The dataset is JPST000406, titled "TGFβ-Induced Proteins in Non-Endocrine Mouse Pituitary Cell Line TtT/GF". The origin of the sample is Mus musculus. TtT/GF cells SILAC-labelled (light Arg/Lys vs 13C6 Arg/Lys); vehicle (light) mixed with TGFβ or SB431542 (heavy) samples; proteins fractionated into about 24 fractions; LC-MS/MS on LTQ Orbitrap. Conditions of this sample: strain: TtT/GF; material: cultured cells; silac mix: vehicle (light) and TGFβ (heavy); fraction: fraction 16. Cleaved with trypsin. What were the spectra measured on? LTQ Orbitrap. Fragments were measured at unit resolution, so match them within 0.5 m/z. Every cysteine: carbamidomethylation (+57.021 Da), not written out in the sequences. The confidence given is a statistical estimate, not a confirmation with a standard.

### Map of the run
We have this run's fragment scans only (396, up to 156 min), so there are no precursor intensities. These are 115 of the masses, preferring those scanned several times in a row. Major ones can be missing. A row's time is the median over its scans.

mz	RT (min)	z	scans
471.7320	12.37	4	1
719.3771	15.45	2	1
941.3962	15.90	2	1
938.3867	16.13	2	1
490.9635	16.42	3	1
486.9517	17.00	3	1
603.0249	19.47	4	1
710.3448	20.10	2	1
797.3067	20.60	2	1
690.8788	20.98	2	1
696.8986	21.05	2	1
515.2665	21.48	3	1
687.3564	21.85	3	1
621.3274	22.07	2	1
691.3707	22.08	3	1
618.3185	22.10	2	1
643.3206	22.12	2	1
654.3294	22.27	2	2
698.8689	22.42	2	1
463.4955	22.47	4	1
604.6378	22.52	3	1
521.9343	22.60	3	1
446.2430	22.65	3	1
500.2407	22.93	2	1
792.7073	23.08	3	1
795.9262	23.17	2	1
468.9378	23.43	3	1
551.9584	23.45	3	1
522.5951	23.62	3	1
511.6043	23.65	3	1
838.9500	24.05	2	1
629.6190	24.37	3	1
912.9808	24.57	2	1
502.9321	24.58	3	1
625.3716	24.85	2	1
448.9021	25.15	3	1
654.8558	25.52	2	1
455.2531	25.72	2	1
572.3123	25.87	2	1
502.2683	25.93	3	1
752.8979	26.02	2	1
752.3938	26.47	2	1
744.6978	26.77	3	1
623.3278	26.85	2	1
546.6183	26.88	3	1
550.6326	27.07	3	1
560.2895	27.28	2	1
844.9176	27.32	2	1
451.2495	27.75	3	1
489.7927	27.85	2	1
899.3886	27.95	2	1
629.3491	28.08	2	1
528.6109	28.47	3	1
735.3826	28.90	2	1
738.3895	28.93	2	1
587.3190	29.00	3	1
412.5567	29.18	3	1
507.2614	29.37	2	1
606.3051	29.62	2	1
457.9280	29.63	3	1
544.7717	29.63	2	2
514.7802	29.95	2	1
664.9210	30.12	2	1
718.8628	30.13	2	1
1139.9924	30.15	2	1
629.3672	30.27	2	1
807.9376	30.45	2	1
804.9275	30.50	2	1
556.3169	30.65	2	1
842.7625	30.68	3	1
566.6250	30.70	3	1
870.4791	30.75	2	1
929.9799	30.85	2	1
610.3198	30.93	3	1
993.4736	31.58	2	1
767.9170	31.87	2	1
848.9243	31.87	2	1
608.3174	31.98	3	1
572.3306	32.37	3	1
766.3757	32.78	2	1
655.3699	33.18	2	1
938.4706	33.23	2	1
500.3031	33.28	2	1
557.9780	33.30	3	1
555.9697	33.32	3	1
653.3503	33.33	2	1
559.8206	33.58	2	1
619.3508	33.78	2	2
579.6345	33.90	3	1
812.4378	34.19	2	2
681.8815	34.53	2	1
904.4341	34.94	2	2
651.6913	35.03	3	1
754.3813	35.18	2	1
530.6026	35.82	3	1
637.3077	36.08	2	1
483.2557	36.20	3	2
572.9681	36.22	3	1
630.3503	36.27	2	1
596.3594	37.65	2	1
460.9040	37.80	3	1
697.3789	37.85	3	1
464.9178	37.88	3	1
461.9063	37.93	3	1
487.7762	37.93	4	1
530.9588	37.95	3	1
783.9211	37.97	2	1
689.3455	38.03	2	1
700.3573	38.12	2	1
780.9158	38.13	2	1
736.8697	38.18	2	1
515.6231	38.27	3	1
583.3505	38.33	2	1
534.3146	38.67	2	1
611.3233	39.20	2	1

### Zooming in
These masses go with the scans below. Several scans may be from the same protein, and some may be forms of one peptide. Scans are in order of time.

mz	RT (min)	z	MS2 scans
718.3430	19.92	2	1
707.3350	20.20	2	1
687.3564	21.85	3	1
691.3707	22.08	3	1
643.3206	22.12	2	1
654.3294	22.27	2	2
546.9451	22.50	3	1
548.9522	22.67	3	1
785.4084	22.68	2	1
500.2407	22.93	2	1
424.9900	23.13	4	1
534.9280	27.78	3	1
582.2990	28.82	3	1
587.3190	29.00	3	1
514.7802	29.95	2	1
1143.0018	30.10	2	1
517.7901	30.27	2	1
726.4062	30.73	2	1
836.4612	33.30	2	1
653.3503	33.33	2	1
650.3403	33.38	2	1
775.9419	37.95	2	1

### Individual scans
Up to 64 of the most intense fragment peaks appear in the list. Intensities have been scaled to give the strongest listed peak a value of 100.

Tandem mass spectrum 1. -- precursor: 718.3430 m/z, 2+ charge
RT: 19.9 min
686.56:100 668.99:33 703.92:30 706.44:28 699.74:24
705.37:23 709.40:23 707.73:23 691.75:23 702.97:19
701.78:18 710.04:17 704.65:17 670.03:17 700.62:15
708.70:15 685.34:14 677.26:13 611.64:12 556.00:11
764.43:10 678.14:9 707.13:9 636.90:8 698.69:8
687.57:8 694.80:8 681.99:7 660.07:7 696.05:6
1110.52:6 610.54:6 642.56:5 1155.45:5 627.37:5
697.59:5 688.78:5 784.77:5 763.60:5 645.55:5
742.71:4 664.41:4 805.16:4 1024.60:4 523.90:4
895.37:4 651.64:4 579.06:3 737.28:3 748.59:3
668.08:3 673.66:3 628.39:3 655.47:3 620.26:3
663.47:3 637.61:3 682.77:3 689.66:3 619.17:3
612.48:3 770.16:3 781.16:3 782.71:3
Potential peptides:
  VPENTMHAM[+15.9949]QQK[+6.0201] | 85%
  VPENTM[+15.9949]HAMQQK[+6.0201] | 10%
Source protein: Alpha-actinin-1 (Actn1, Q7TPR4)
Peak annotations (best match): 668.99: y11^2+; 709.40: precursor-18^2+; 556.00: y9^2+ or y4; 764.43: y6; 1110.52: y9; 1155.45: b10; 627.37: y5; 895.37: y7

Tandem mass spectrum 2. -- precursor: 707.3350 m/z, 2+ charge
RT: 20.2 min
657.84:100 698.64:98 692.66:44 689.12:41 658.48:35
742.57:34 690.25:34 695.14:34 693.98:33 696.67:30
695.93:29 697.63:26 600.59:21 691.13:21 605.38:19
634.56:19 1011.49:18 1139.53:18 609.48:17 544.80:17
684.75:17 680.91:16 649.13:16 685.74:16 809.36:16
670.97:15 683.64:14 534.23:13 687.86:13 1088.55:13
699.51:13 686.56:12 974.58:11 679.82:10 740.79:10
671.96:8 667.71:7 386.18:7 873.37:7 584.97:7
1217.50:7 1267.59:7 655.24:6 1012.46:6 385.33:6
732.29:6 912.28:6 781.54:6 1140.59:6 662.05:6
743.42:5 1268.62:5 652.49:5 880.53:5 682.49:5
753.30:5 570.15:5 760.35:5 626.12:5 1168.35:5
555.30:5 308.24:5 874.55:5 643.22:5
Relative to scan 1, the neutral mass is about 22.02 Da lighter. Moved by the same mass, divided by the ion's charge: that scan's y5 to 605.38, y6 to 742.57, y7 to 873.37, y9 to 1088.55, y11^2+ to 657.84.
Potential peptides:
  VPENTMHAMQQK | 99%
Source protein: Alpha-actinin-1 (Actn1, Q7TPR4)
Peak annotations: 657.84: y11^2+; 698.64: precursor-18^2+; 742.57: y6; 605.38: y5; 634.56: b11^2+; 1011.49: b9; 1139.53: b10; 609.48: y10^2+; 544.80: y9^2+; 809.36: b7; 534.23: y4; 1088.55: y9; 974.58: y8; 386.18: y3-17; 873.37: y7; 1217.50: y10; 1267.59: b11; 655.24: b6-17; 1012.46: b9 isotope; 385.33: y3-18; 1140.59: b10 isotope; 743.42: y6 isotope; 1268.62: b11 isotope; 880.53: b8; 308.24: b3-18; 874.55: y7 isotope

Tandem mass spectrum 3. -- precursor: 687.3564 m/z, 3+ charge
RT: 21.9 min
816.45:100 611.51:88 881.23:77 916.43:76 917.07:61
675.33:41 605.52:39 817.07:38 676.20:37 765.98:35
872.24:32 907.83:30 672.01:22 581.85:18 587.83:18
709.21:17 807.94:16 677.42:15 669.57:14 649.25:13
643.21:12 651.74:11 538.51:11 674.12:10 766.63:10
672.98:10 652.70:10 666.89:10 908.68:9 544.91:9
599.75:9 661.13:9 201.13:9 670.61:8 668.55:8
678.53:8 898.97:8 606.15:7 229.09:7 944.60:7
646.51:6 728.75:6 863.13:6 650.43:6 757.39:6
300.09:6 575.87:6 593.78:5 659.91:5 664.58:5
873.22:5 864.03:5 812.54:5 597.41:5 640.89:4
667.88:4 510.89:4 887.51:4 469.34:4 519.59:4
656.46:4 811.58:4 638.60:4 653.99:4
Potential peptides:
  DLAETNNQHQQALKPQPK | 99%
Source protein: Golgi membrane protein 1 (Golm1, Q91XA2)
Peak annotations: 816.45: y14^2+; 611.51: y16^3+; 881.23: y15^2+; 916.43: y16^2+; 765.98: y13^2+; 587.83: y10^2+ or y15^3+; 709.21: y12^2+; 649.25: y17^3+; 651.74: y11^2+; 666.89: b12-18^2+; 544.91: y14^3+; 201.13: a2; 229.09: b2; 300.09: b3; 597.41: y5; 469.34: y4; 519.59: y9^2+

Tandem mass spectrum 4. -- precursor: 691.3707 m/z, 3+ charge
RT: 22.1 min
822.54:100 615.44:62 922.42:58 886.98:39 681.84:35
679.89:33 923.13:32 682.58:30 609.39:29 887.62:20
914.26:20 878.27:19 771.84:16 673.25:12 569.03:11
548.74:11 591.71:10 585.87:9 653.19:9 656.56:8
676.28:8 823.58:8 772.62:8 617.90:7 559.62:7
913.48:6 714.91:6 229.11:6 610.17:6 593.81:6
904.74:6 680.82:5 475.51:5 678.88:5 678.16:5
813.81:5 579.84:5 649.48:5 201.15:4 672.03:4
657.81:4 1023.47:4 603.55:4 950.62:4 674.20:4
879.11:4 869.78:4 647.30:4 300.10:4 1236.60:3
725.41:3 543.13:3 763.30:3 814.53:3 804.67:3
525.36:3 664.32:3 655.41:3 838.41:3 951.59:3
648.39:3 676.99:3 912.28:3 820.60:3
Relative to scan 3, this peptide measures about 12.04 Da heavier. Shared peaks include scan 3's b2 and b3. Moved by the same mass, divided by the ion's charge: scan 3's y5 to 609.39, y9^2+ to 525.36, y11^2+ to 657.81, y12^2+ to 714.91, y13^2+ to 771.84.
Potential peptides:
  DLAETNNQHQQALK[+6.0201]PQPK[+6.0201] | 99%
Source protein: Golgi membrane protein 1 (Golm1, Q91XA2)
Peak annotations: 822.54: y14^2+; 615.44: y16^3+; 922.42: y16^2+; 886.98: y15^2+; 609.39: y5; 878.27: y15-18^2+ or y15-17^2+; 771.84: y13^2+; 548.74: y14^3+; 591.71: y15^3+; 653.19: y17^3+; 676.28: b12^2+; 714.91: y12^2+; 229.11: b2; 593.81: y10^2+; 201.15: a2; 657.81: y11^2+; 1023.47: b9; 300.10: b3; 525.36: y9^2+

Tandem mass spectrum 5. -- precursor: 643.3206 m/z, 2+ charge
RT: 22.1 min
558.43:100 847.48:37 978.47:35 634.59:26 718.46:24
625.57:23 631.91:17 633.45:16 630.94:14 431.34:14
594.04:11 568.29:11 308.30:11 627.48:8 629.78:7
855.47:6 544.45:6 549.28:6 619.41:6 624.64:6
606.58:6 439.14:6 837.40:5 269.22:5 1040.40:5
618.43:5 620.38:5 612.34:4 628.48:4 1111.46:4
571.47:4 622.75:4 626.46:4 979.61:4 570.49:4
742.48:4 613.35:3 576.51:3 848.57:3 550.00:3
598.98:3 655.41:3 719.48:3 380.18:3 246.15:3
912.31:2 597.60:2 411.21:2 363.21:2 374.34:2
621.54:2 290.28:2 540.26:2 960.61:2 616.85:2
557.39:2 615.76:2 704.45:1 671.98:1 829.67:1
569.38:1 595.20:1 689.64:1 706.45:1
Potential peptides:
  VAHMESSLGQAR | 99%
Source protein: Nestin (Nes, Q6P5H2)
Peak annotations: 558.43: y10^2+; 847.48: y8; 978.47: y9; 634.59: precursor-18^2+; 718.46: y7; 431.34: y4; 594.04: y11^2+; 568.29: b5; 308.30: b3; 855.47: b8; 544.45: y5; 439.14: b4; 837.40: b8-18; 1040.40: b10; 1111.46: b11; 979.61: y9 isotope; 742.48: b7; 848.57: y8 isotope; 655.41: b6; 719.48: y7 isotope; 246.15: y2; 912.31: b9; 411.21: a4; 569.38: b5 isotope

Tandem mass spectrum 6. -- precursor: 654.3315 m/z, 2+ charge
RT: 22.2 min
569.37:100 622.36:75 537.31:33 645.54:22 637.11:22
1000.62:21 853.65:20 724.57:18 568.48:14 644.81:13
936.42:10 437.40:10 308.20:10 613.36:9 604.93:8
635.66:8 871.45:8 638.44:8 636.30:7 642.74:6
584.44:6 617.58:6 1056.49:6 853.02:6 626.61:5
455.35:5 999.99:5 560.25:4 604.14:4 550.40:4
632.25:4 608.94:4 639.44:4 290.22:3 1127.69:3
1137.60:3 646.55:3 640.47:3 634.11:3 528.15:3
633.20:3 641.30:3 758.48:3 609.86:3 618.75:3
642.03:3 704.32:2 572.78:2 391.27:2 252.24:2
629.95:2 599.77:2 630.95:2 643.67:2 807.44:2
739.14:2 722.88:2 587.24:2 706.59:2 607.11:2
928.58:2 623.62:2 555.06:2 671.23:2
Against scan 5, this peptide measures about 22.02 Da heavier. Recurring here: that scan's b3. Shifted by that mass, divided by the ion's charge: that scan's y9 to 1000.62, y10^2+ to 569.37, y11^2+ to 604.93.
Potential peptides:
  VAHM[+15.9949]ESSLGQAR[+6.0201] | 90%
Source protein: Nestin (Nes, Q6P5H2)
Peak annotations: 569.37: y10^2+; 645.54: precursor-18^2+; 1000.62: y9; 853.65: y8; 724.57: y7; 437.40: y4; 308.20: b3; 604.93: y11^2+; 871.45: b8; 584.44: b5; 1056.49: b10; 455.35: b4; 550.40: y5; 290.22: b3-18; 1127.69: b11; 1137.60: y10; 758.48: b7; 252.24: y2; 928.58: b9

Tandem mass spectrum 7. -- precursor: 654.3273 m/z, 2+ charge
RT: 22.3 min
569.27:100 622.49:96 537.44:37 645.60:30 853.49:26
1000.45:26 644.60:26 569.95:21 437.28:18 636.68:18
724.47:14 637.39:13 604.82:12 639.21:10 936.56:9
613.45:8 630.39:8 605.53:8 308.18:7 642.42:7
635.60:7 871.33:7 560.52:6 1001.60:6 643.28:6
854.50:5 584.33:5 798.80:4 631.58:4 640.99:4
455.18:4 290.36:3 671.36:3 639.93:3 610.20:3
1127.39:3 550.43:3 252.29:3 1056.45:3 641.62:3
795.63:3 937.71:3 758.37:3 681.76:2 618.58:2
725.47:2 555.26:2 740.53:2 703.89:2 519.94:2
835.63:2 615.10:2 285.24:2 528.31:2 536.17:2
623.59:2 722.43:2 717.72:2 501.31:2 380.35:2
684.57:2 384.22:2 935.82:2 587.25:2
Same precursor as scan 6 and at about the same time. Shared peaks include that scan's y2, y4, y5, y7, y8, y9, y10^2+ and y11^2+.
Potential peptides:
  VAHM[+15.9949]ESSLGQAR[+6.0201] | 99%
Source protein: Nestin (Nes, Q6P5H2)
Peak annotations: 569.27: y10^2+; 645.60: precursor-18^2+; 853.49: y8; 1000.45: y9; 437.28: y4; 724.47: y7; 637.39: y6; 604.82: y11^2+; 308.18: b3; 871.33: b8; 1001.60: y9 isotope; 854.50: y8 isotope; 584.33: b5; 455.18: b4; 671.36: b6; 1127.39: b11; 550.43: y5; 252.29: y2; 1056.45: b10; 758.37: b7; 725.47: y7 isotope

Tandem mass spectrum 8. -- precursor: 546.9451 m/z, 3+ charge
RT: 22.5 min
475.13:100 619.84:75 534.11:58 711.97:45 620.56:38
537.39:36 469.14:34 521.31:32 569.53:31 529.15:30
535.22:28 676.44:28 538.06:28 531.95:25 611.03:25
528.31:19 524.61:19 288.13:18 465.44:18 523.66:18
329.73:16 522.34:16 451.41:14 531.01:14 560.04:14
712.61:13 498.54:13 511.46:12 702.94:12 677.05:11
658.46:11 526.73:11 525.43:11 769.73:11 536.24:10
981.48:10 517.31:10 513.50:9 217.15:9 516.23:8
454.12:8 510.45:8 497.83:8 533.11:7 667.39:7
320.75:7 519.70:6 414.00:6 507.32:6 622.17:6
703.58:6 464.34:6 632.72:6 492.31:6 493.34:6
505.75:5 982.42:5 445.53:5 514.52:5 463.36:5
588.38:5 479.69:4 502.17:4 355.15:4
Potential peptides:
  TDALTAHSAIHGTTSR | 99%
Source protein: SUN domain-containing protein 1 (Sun1, Q9D666)
Peak annotations: 475.13: y14^3+; 619.84: y12^2+; 534.11: y10^2+; 711.97: y14^2+; 521.31: y5; 569.53: y11^2+; 676.44: y13^2+; 611.03: y12-18^2+; 288.13: b3; 465.44: y9^2+; 329.73: y6^2+; 451.41: y13^3+; 560.04: b11^2+; 658.46: y6; 769.73: y15^2+; 981.48: b10; 513.50: y15^3+; 217.15: b2; 667.39: y13-18^2+; 464.34: y4; 982.42: b10 isotope; 588.38: b12^2+; 502.17: b5

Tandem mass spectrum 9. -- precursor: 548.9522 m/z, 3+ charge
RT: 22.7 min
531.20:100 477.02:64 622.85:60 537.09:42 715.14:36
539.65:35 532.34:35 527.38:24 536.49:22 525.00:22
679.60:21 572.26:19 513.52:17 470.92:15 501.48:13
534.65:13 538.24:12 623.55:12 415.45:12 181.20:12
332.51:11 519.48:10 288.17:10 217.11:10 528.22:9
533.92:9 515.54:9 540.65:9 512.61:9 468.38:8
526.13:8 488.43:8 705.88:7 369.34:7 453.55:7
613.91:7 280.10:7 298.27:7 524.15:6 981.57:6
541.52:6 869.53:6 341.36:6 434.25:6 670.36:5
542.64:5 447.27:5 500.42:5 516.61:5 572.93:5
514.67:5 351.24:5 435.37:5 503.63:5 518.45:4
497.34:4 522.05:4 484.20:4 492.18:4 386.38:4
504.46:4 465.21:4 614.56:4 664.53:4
Against scan 8, this peptide measures about 6.02 Da heavier. Shared peaks include that scan's b2, b3 and b10. Shifted by that mass, divided by the ion's charge: that scan's y5 to 527.38, y6 to 664.53, y9^2+ to 468.38, y10^2+ to 537.09, y11^2+ to 572.26.
Potential peptides:
  TDALTAHSAIHGTTSR[+6.0201] | 99%
Source protein: SUN domain-containing protein 1 (Sun1, Q9D666)
Peak annotations: 477.02: y14^3+; 622.85: y12^2+; 537.09: y10^2+; 715.14: y14^2+; 527.38: y5; 679.60: y13^2+; 572.26: y11^2+; 181.20: y1; 288.17: b3; 217.11: b2; 528.22: y5 isotope; 515.54: y15^3+; 468.38: y9^2+; 369.34: y3; 981.57: b10; 351.24: y3-18; 484.20: b5-18; 664.53: y6

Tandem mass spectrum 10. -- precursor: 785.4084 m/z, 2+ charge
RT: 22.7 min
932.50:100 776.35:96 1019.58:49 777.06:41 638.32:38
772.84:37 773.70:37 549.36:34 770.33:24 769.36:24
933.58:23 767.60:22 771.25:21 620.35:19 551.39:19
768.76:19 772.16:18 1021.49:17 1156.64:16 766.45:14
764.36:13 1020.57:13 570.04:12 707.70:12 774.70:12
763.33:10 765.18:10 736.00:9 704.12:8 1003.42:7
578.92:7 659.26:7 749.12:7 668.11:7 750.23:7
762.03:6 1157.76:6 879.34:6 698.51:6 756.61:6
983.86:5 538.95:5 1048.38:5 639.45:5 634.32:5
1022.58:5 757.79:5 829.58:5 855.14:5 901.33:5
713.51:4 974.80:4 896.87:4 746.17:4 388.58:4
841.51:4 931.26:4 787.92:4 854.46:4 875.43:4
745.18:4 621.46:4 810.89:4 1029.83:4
Potential peptides:
  VGGAEHSPASQPSLAR[+6.0201] | 90%
Source protein: Lipase maturation factor 1 (Lmf1, Q3U3R4)
Peak annotations: 932.50: y9; 776.35: precursor-18^2+; 1019.58: y10; 638.32: b7; 549.36: y5; 933.58: y9 isotope; 620.35: b7-18; 551.39: b6; 1021.49: b11; 1156.64: y11; 764.36: y7; 1020.57: y10 isotope; 570.04: y11-18^2+; 707.70: y14^2+; 736.00: y15^2+; 1003.42: b11-18; 578.92: y11^2+; 1157.76: y11 isotope; 639.45: b7 isotope; 1022.58: b11 isotope; 875.43: b10-18; 621.46: b7-18 isotope

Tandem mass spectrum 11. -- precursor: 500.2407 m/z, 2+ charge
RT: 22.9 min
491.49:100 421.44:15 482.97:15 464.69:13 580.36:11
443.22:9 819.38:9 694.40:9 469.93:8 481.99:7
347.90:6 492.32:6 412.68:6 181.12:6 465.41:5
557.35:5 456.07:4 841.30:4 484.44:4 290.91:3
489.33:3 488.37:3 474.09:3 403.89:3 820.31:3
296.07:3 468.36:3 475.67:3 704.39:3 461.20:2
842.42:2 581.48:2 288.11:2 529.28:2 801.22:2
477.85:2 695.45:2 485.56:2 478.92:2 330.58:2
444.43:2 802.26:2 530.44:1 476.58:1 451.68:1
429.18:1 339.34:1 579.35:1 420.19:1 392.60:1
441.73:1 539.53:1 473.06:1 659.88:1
Potential peptides:
  ASFNHFDR[+6.0201] | 99%
Source protein: Alpha-actinin-1 (Actn1, Q7TPR4) (or a close relative)
Peak annotations: 491.49: precursor-18^2+; 421.44: y6^2+; 464.69: y7^2+; 580.36: y4; 443.22: y3; 819.38: b7; 694.40: y5; 347.90: y5^2+; 181.12: y1; 557.35: b5; 841.30: y6; 290.91: y4^2+; 820.31: b7 isotope; 296.07: y2; 704.39: b6; 842.42: y6 isotope; 581.48: y4 isotope; 695.45: y5 isotope

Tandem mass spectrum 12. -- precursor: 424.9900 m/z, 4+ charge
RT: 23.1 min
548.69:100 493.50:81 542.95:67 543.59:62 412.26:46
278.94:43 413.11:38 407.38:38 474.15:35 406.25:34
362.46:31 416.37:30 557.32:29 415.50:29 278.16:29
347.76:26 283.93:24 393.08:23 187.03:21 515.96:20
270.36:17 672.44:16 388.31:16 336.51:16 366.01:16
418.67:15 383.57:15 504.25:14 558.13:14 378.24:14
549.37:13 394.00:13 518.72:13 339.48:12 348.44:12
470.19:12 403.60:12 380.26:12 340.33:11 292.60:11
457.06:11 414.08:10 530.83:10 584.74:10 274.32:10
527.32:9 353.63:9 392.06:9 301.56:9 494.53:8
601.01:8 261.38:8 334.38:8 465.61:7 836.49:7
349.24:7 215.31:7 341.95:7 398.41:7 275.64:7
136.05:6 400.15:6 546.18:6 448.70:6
Potential peptides:
  K[+6.0201]HQALQAEIAGHEPR[+6.0201] | 90%
Source protein: Spectrin alpha chain, non-erythrocytic 1 (Sptan1, P16546)
Peak annotations: 493.50: y9^2+; 407.38: y3; 474.15: b13^3+; 557.32: y10^2+; 278.16: y2; 672.44: y6; 457.06: b8^2+; 527.32: y4-17; 261.38: y2-17; 400.15: b3

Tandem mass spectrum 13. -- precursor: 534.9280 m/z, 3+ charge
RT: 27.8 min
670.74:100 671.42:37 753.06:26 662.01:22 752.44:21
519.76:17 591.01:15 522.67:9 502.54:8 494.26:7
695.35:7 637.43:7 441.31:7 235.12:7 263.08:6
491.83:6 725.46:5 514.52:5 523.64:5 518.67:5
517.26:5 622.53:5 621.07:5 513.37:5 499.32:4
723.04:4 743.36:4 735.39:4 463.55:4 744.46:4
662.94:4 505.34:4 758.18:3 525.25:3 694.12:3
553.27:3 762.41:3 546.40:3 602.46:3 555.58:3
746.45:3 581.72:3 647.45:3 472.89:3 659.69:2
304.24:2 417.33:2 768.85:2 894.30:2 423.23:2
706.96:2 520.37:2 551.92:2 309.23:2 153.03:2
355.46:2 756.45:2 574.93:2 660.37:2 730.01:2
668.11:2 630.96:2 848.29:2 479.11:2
Potential peptides:
  VYCGHEYTVNNLK[+6.0201] | 99%
Source protein: Hydroxyacylglutathione hydrolase, mitochondrial (Hagh, Q99KB8)
Peak annotations: 670.74: y11^2+; 662.01: y11-18^2+; 752.44: y12^2+; 591.01: y10^2+; 494.26: y4; 235.12: a2; 263.08: b2; 423.23: b3; 153.03: y1

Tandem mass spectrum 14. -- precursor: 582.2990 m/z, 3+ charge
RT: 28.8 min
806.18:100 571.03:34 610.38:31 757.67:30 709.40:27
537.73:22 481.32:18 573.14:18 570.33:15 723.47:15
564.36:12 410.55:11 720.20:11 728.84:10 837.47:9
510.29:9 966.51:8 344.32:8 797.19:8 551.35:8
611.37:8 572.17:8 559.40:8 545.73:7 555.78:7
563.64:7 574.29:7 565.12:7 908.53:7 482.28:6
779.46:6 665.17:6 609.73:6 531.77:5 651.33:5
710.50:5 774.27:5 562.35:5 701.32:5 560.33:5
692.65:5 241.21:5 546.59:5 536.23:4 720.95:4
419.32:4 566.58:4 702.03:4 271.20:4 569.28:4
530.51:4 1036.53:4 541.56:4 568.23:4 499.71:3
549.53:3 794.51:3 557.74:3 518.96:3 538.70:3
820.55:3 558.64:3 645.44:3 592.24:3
Potential peptides:
  K[+6.0201]PGQSFQEQVEHYR[+6.0201] | 99%
Source protein: U2 snRNP-associated SURP motif-containing protein (U2surp, Q6NV83)
Peak annotations: 806.18: y13^2+; 610.38: y4; 757.67: y12^2+; 709.40: y5; 537.73: y13^3+; 481.32: y3; 728.84: y11^2+; 837.47: y6; 966.51: y7; 344.32: y2; 611.37: y4 isotope; 908.53: b8; 482.28: y3 isotope; 779.46: b7; 651.33: b6; 710.50: y5 isotope; 271.20: b3-18; 1036.53: b9; 518.96: b9^2+

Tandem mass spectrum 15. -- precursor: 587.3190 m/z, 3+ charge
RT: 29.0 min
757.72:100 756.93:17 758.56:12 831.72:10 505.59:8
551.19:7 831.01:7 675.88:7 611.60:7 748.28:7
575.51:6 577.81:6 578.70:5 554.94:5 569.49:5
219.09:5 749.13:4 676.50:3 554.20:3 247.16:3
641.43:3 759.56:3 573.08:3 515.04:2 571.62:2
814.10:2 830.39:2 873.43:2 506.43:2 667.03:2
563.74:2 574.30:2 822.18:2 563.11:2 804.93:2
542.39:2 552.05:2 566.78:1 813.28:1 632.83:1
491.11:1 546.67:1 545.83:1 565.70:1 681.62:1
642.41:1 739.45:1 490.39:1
Potential peptides:
  VFYELQHSDK[+6.0201]PVGTK[+6.0201] | 99%
Source protein: Ubiquitin carboxyl-terminal hydrolase 7 (Usp7, Q6A4J8)
Peak annotations: 757.72: y13^2+; 505.59: y13^3+; 831.01: y14^2+; 611.60: y11^2+; 554.94: y10^2+; 219.09: a2; 247.16: b2; 641.43: y6; 642.41: y6 isotope

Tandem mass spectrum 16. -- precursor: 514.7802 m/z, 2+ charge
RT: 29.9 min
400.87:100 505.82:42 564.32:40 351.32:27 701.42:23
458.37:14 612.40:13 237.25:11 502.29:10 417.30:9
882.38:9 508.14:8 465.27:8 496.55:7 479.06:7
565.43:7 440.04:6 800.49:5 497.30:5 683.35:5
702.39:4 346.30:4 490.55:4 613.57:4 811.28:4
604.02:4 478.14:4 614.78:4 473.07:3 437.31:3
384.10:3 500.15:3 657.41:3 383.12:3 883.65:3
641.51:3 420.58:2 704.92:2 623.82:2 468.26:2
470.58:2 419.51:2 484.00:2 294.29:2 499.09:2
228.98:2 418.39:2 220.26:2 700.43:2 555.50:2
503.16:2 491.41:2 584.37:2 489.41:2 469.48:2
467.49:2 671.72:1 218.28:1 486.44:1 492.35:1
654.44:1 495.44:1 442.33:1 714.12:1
Potential peptides:
  LDVHFAGAAK | 99%
Source protein: Filamin-C (Flnc, Q8VHX6)
Peak annotations: 400.87: y8^2+; 505.82: precursor-18^2+; 564.32: y6; 351.32: y7^2+; 701.42: y7; 458.37: y9^2+; 612.40: b5; 417.30: y5; 882.38: b9; 465.27: b4; 565.43: y6 isotope; 800.49: y8; 683.35: b6; 702.39: y7 isotope; 346.30: y4; 613.57: b5 isotope; 437.31: a4; 418.39: y5 isotope

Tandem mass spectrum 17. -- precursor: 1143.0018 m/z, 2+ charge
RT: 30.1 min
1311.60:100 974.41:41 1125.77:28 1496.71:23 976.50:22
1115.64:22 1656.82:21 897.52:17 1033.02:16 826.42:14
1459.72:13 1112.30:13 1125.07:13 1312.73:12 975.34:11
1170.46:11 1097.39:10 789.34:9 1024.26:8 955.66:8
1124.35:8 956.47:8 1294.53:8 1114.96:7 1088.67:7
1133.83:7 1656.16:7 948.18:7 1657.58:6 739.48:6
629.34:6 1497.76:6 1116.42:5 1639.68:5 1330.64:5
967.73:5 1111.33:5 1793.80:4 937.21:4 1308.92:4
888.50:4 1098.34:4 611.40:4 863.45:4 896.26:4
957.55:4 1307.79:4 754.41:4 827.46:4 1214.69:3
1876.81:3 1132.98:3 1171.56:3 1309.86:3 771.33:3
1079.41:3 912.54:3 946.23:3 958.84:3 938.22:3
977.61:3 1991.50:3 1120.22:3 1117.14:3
Potential peptides:
  GYIGTHCGQPVCESGCLNGGR[+6.0201] | 99%
Source protein: Fibrillin-1 (Fbn1, Q61554)
Peak annotations: 1311.60: y12; 974.41: b9; 1496.71: y14; 976.50: y18^2+; 1115.64: y10; 1656.82: y15; 897.52: y16^2+; 1033.02: y19^2+; 826.42: y8; 1459.72: b13; 1312.73: y12 isotope; 975.34: b9 isotope; 1170.46: b11; 1097.39: y10-18; 789.34: b7; 1024.26: y19-18^2+ or b19^2+; 955.66: y9; 1294.53: y12-17; 948.18: y17^2+; 739.48: y7; 629.34: b6; 1497.76: y14 isotope; 1639.68: y15-17; 1330.64: b12; 1793.80: y16; 1098.34: y10-18 isotope; 611.40: b6-18; 827.46: y8 isotope; 1214.69: y11; 1171.56: b11 isotope; 771.33: b7-18

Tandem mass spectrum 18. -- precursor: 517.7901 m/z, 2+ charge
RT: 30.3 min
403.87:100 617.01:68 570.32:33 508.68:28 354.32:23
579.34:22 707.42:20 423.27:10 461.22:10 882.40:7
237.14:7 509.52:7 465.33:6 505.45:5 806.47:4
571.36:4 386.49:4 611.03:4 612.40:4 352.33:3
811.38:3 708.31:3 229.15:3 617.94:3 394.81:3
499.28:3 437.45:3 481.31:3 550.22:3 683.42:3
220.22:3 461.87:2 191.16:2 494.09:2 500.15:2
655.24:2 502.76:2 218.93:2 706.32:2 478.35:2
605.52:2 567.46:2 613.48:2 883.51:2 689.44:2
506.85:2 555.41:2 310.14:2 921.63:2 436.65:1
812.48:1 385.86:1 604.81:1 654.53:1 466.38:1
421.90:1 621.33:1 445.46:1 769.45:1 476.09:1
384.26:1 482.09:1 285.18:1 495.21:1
Relative to scan 16, the neutral mass is about 6.02 Da heavier. Recurring here: scan 16's b4, b5, b6 and b9. Moved by the same mass, divided by the ion's charge: scan 16's y4 to 352.33, y5 to 423.27, y6 to 570.32, y7 to 707.42, y7^2+ to 354.32.
Potential peptides:
  LDVHFAGAAK[+6.0201] | 99%
Source protein: Filamin-C (Flnc, Q8VHX6)
Peak annotations: 403.87: y8^2+; 570.32: y6; 508.68: precursor-18^2+; 354.32: y7^2+; 707.42: y7; 423.27: y5; 461.22: y9^2+; 882.40: b9; 465.33: b4; 806.47: y8; 571.36: y6 isotope; 612.40: b5; 352.33: y4; 811.38: b8; 708.31: y7 isotope; 229.15: b2; 683.42: b6; 613.48: b5 isotope; 883.51: b9 isotope; 812.48: b8 isotope; 466.38: b4 isotope

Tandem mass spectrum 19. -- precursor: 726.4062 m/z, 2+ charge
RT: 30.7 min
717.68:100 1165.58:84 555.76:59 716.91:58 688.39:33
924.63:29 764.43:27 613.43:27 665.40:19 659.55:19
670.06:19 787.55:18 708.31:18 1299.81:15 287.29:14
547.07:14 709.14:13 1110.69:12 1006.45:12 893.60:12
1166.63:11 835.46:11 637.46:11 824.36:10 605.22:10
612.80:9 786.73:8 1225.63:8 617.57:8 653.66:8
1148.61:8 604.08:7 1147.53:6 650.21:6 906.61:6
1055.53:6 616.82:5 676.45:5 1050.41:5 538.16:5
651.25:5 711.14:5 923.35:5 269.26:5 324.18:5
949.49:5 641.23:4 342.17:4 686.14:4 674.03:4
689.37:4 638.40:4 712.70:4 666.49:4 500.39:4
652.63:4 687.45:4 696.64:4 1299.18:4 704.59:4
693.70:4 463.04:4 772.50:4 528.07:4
Potential peptides:
  ILDWHVANTDK[+6.0201]K[+6.0201] | 99%
Source protein: Transaldolase (Taldo1, Q93092)
Peak annotations: 717.68: precursor-18^2+; 1165.58: b10; 555.76: y9^2+; 688.39: y6; 924.63: y8; 764.43: b6; 613.43: y10^2+; 665.40: b5; 670.06: y11^2+; 787.55: y7; 1299.81: b11; 287.29: y2; 547.07: y9-18^2+; 1110.69: y9; 1166.63: b10 isotope; 835.46: b7; 637.46: a5; 1225.63: y10; 617.57: y5; 1148.61: b10-17; 1147.53: b10-18; 906.61: y8-18; 269.26: y2-18; 324.18: b3-18; 949.49: b8; 342.17: b3; 689.37: y6 isotope; 666.49: b5 isotope; 500.39: a4; 463.04: y8^2+

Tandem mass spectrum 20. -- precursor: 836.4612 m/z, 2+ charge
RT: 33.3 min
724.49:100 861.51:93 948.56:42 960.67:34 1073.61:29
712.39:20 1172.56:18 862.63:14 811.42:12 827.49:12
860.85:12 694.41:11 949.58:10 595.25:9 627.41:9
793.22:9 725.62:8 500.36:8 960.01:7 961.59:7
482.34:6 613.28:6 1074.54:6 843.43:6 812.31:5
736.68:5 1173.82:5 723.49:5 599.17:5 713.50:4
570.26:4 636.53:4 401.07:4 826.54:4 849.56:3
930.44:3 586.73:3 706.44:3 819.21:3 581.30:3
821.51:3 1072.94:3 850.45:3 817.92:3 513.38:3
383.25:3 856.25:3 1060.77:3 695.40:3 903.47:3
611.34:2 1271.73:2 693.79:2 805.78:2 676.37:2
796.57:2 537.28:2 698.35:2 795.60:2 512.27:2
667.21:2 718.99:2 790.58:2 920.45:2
Potential peptides:
  VTAEVVLVHPGGGSTSR[+6.0201] | 99%
Source protein: Dolichyl-diphosphooligosaccharide--protein glycosyltransferase subunit 1 (Rpn1, Q91YQ5)
Peak annotations: 724.49: y8; 861.51: y9; 948.56: b9; 960.67: y10; 1073.61: y11; 712.39: b7; 1172.56: y12; 862.63: y9 isotope; 811.42: b8; 827.49: precursor-18^2+; 694.41: b7-18; 949.58: b9 isotope; 627.41: y7; 725.62: y8 isotope; 500.36: b5; 961.59: y10 isotope; 482.34: b5-18; 1074.54: y11 isotope; 843.43: y9-18; 812.31: b8 isotope; 713.50: b7 isotope; 570.26: y6; 706.44: y8-18; 581.30: b6-18; 513.38: y5; 383.25: b4-18; 695.40: b7-18 isotope; 1271.73: y13

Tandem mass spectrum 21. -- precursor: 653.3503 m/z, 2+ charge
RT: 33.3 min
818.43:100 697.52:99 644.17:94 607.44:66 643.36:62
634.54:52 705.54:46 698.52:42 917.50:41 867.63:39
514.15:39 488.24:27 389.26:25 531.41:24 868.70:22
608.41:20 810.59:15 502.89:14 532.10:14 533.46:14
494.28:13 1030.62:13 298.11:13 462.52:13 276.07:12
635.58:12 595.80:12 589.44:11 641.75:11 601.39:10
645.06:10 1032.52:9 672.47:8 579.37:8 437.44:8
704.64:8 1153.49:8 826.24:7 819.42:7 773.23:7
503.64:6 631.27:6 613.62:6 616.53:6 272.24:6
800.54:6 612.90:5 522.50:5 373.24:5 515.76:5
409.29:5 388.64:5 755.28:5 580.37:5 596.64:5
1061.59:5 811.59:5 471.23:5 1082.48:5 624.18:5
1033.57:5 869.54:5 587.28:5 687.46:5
Potential peptides:
  DCLVLATATHAK[+6.0201] | 99%
Source protein: Gem-associated protein 5 (Gemin5, Q8BX17)
Peak annotations: 818.43: y8; 644.17: precursor-18^2+; 634.54: y6; 705.54: y7; 917.50: y9; 488.24: b4; 389.26: b3; 533.46: y5; 1030.62: y10; 462.52: y4; 276.07: b2; 635.58: y6 isotope; 595.80: y11^2+; 601.39: b5; 672.47: b6; 1153.49: b11; 819.42: y8 isotope; 616.53: y6-18; 800.54: y8-18; 1082.48: b10; 687.46: y7-18

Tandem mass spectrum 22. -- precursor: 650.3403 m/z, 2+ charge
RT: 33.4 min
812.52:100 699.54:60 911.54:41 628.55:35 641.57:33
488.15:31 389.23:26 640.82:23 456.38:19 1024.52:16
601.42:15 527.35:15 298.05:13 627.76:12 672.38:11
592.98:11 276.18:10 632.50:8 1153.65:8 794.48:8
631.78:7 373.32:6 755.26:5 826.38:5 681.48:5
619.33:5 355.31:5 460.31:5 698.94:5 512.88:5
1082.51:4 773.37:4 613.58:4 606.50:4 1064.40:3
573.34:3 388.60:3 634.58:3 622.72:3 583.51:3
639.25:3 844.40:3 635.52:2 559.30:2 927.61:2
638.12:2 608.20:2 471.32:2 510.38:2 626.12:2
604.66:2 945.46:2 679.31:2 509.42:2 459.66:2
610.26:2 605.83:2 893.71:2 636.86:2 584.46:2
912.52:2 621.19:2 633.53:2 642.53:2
Against scan 21, this peptide measures about 6.02 Da lighter. The peaks in common include that scan's b2, b3, b4, b5, b6, b10 and b11. Moved by the same mass: that scan's y4 to 456.38, y5 to 527.35, y6 to 628.55, y7 to 699.54, y8 to 812.52.
Potential peptides:
  DCLVLATATHAK | 99%
Source protein: Gem-associated protein 5 (Gemin5, Q8BX17)
Peak annotations: 812.52: y8; 699.54: y7; 911.54: y9; 628.55: y6; 641.57: precursor-18^2+; 488.15: b4; 389.23: b3; 456.38: y4; 1024.52: y10; 601.42: b5; 527.35: y5; 672.38: b6; 592.98: y11^2+; 276.18: b2; 1153.65: b11; 794.48: y8-18; 681.48: y7-18; 355.31: y3; 460.31: a4; 512.88: y10^2+; 1082.51: b10; 773.37: b7; 573.34: a5; 844.40: b8; 927.61: b9-18; 510.38: y5-17; 912.52: y9 isotope

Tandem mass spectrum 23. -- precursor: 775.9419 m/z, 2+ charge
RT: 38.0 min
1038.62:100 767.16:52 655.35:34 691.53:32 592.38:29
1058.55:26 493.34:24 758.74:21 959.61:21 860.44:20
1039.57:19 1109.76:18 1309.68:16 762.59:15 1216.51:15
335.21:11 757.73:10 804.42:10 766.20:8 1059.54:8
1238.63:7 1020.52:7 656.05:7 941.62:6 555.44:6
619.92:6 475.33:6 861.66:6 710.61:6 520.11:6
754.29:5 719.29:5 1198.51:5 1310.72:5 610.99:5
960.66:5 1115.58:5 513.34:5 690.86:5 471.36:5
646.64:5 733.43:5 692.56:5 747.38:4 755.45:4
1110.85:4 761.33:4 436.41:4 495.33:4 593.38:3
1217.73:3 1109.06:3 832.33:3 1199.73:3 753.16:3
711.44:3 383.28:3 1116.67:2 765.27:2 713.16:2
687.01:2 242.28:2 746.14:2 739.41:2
Potential peptides:
  LQAEAPHIVVGTPGR[+6.0201] | 99%
Source protein: Eukaryotic initiation factor 4A-II (Eif4a2, P10630)
Peak annotations: 1038.62: y10; 767.16: precursor-18^2+; 655.35: y13^2+; 691.53: y7; 592.38: y6; 1058.55: b10; 493.34: y5; 959.61: b9; 860.44: b8; 1039.57: y10 isotope; 1109.76: y11; 1309.68: y13; 1216.51: b12; 335.21: y3; 804.42: y8; 1059.54: b10 isotope; 1238.63: y12; 1020.52: y10-18; 555.44: y11^2+; 619.92: y12^2+; 475.33: y5-18; 1310.72: y13 isotope; 960.66: b9 isotope; 1115.58: b11; 513.34: b5; 692.56: y7 isotope; 747.38: b7; 1110.85: y11 isotope; 436.41: y4; 495.33: b5-18; 1116.67: b11 isotope; 242.28: b2

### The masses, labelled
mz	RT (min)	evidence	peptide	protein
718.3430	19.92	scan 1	VPENTMHAM[+15.9949]QQK[+6.0201] (site uncertain)	Actn1
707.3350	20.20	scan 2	VPENTMHAMQQK	Actn1
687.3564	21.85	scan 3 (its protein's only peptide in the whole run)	DLAETNNQHQQALKPQPK	Golm1 (rests on one peptide)
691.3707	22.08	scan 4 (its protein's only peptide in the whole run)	DLAETNNQHQQALK[+6.0201]PQPK[+6.0201]	Golm1 (rests on one peptide)
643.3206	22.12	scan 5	VAHMESSLGQAR	Nes
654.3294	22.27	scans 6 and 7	VAHM[+15.9949]ESSLGQAR[+6.0201]	Nes
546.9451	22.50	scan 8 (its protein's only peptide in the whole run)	TDALTAHSAIHGTTSR	Sun1 (rests on one peptide)
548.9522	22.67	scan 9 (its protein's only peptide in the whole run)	TDALTAHSAIHGTTSR[+6.0201]	Sun1 (rests on one peptide)
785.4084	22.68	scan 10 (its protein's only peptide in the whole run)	VGGAEHSPASQPSLAR[+6.0201]	Lmf1 (rests on one peptide)
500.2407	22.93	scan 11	ASFNHFDR[+6.0201]	Actn1 (or a close relative)
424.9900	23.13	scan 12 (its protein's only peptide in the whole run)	K[+6.0201]HQALQAEIAGHEPR[+6.0201]	Sptan1 (rests on one peptide)
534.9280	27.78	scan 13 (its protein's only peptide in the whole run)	VYCGHEYTVNNLK[+6.0201]	Hagh (rests on one peptide)
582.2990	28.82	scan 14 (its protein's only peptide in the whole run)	K[+6.0201]PGQSFQEQVEHYR[+6.0201]	U2surp (rests on one peptide)
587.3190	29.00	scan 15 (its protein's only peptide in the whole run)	VFYELQHSDK[+6.0201]PVGTK[+6.0201]	Usp7 (rests on one peptide)
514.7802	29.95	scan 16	LDVHFAGAAK	Flnc
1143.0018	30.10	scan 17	GYIGTHCGQPVCESGCLNGGR[+6.0201]	Fbn1
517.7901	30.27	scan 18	LDVHFAGAAK[+6.0201]	Flnc
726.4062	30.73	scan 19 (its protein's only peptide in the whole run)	ILDWHVANTDK[+6.0201]K[+6.0201]	Taldo1 (rests on one peptide)
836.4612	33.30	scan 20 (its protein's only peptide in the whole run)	VTAEVVLVHPGGGSTSR[+6.0201]	Rpn1 (rests on one peptide)
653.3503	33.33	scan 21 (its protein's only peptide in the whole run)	DCLVLATATHAK[+6.0201]	Gemin5 (rests on one peptide)
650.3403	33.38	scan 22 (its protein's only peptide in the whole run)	DCLVLATATHAK	Gemin5 (rests on one peptide)
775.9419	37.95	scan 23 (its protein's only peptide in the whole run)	LQAEAPHIVVGTPGR[+6.0201]	Eif4a2 (rests on one peptide)

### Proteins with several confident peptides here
- Scans 1, 2 and 11: 2 peptides of Alpha-actinin-1 (Actn1, Q7TPR4). These scans cover residues 301-312 and 753-760 of its 892 residues. 1 of the peptides could also come from a close relative.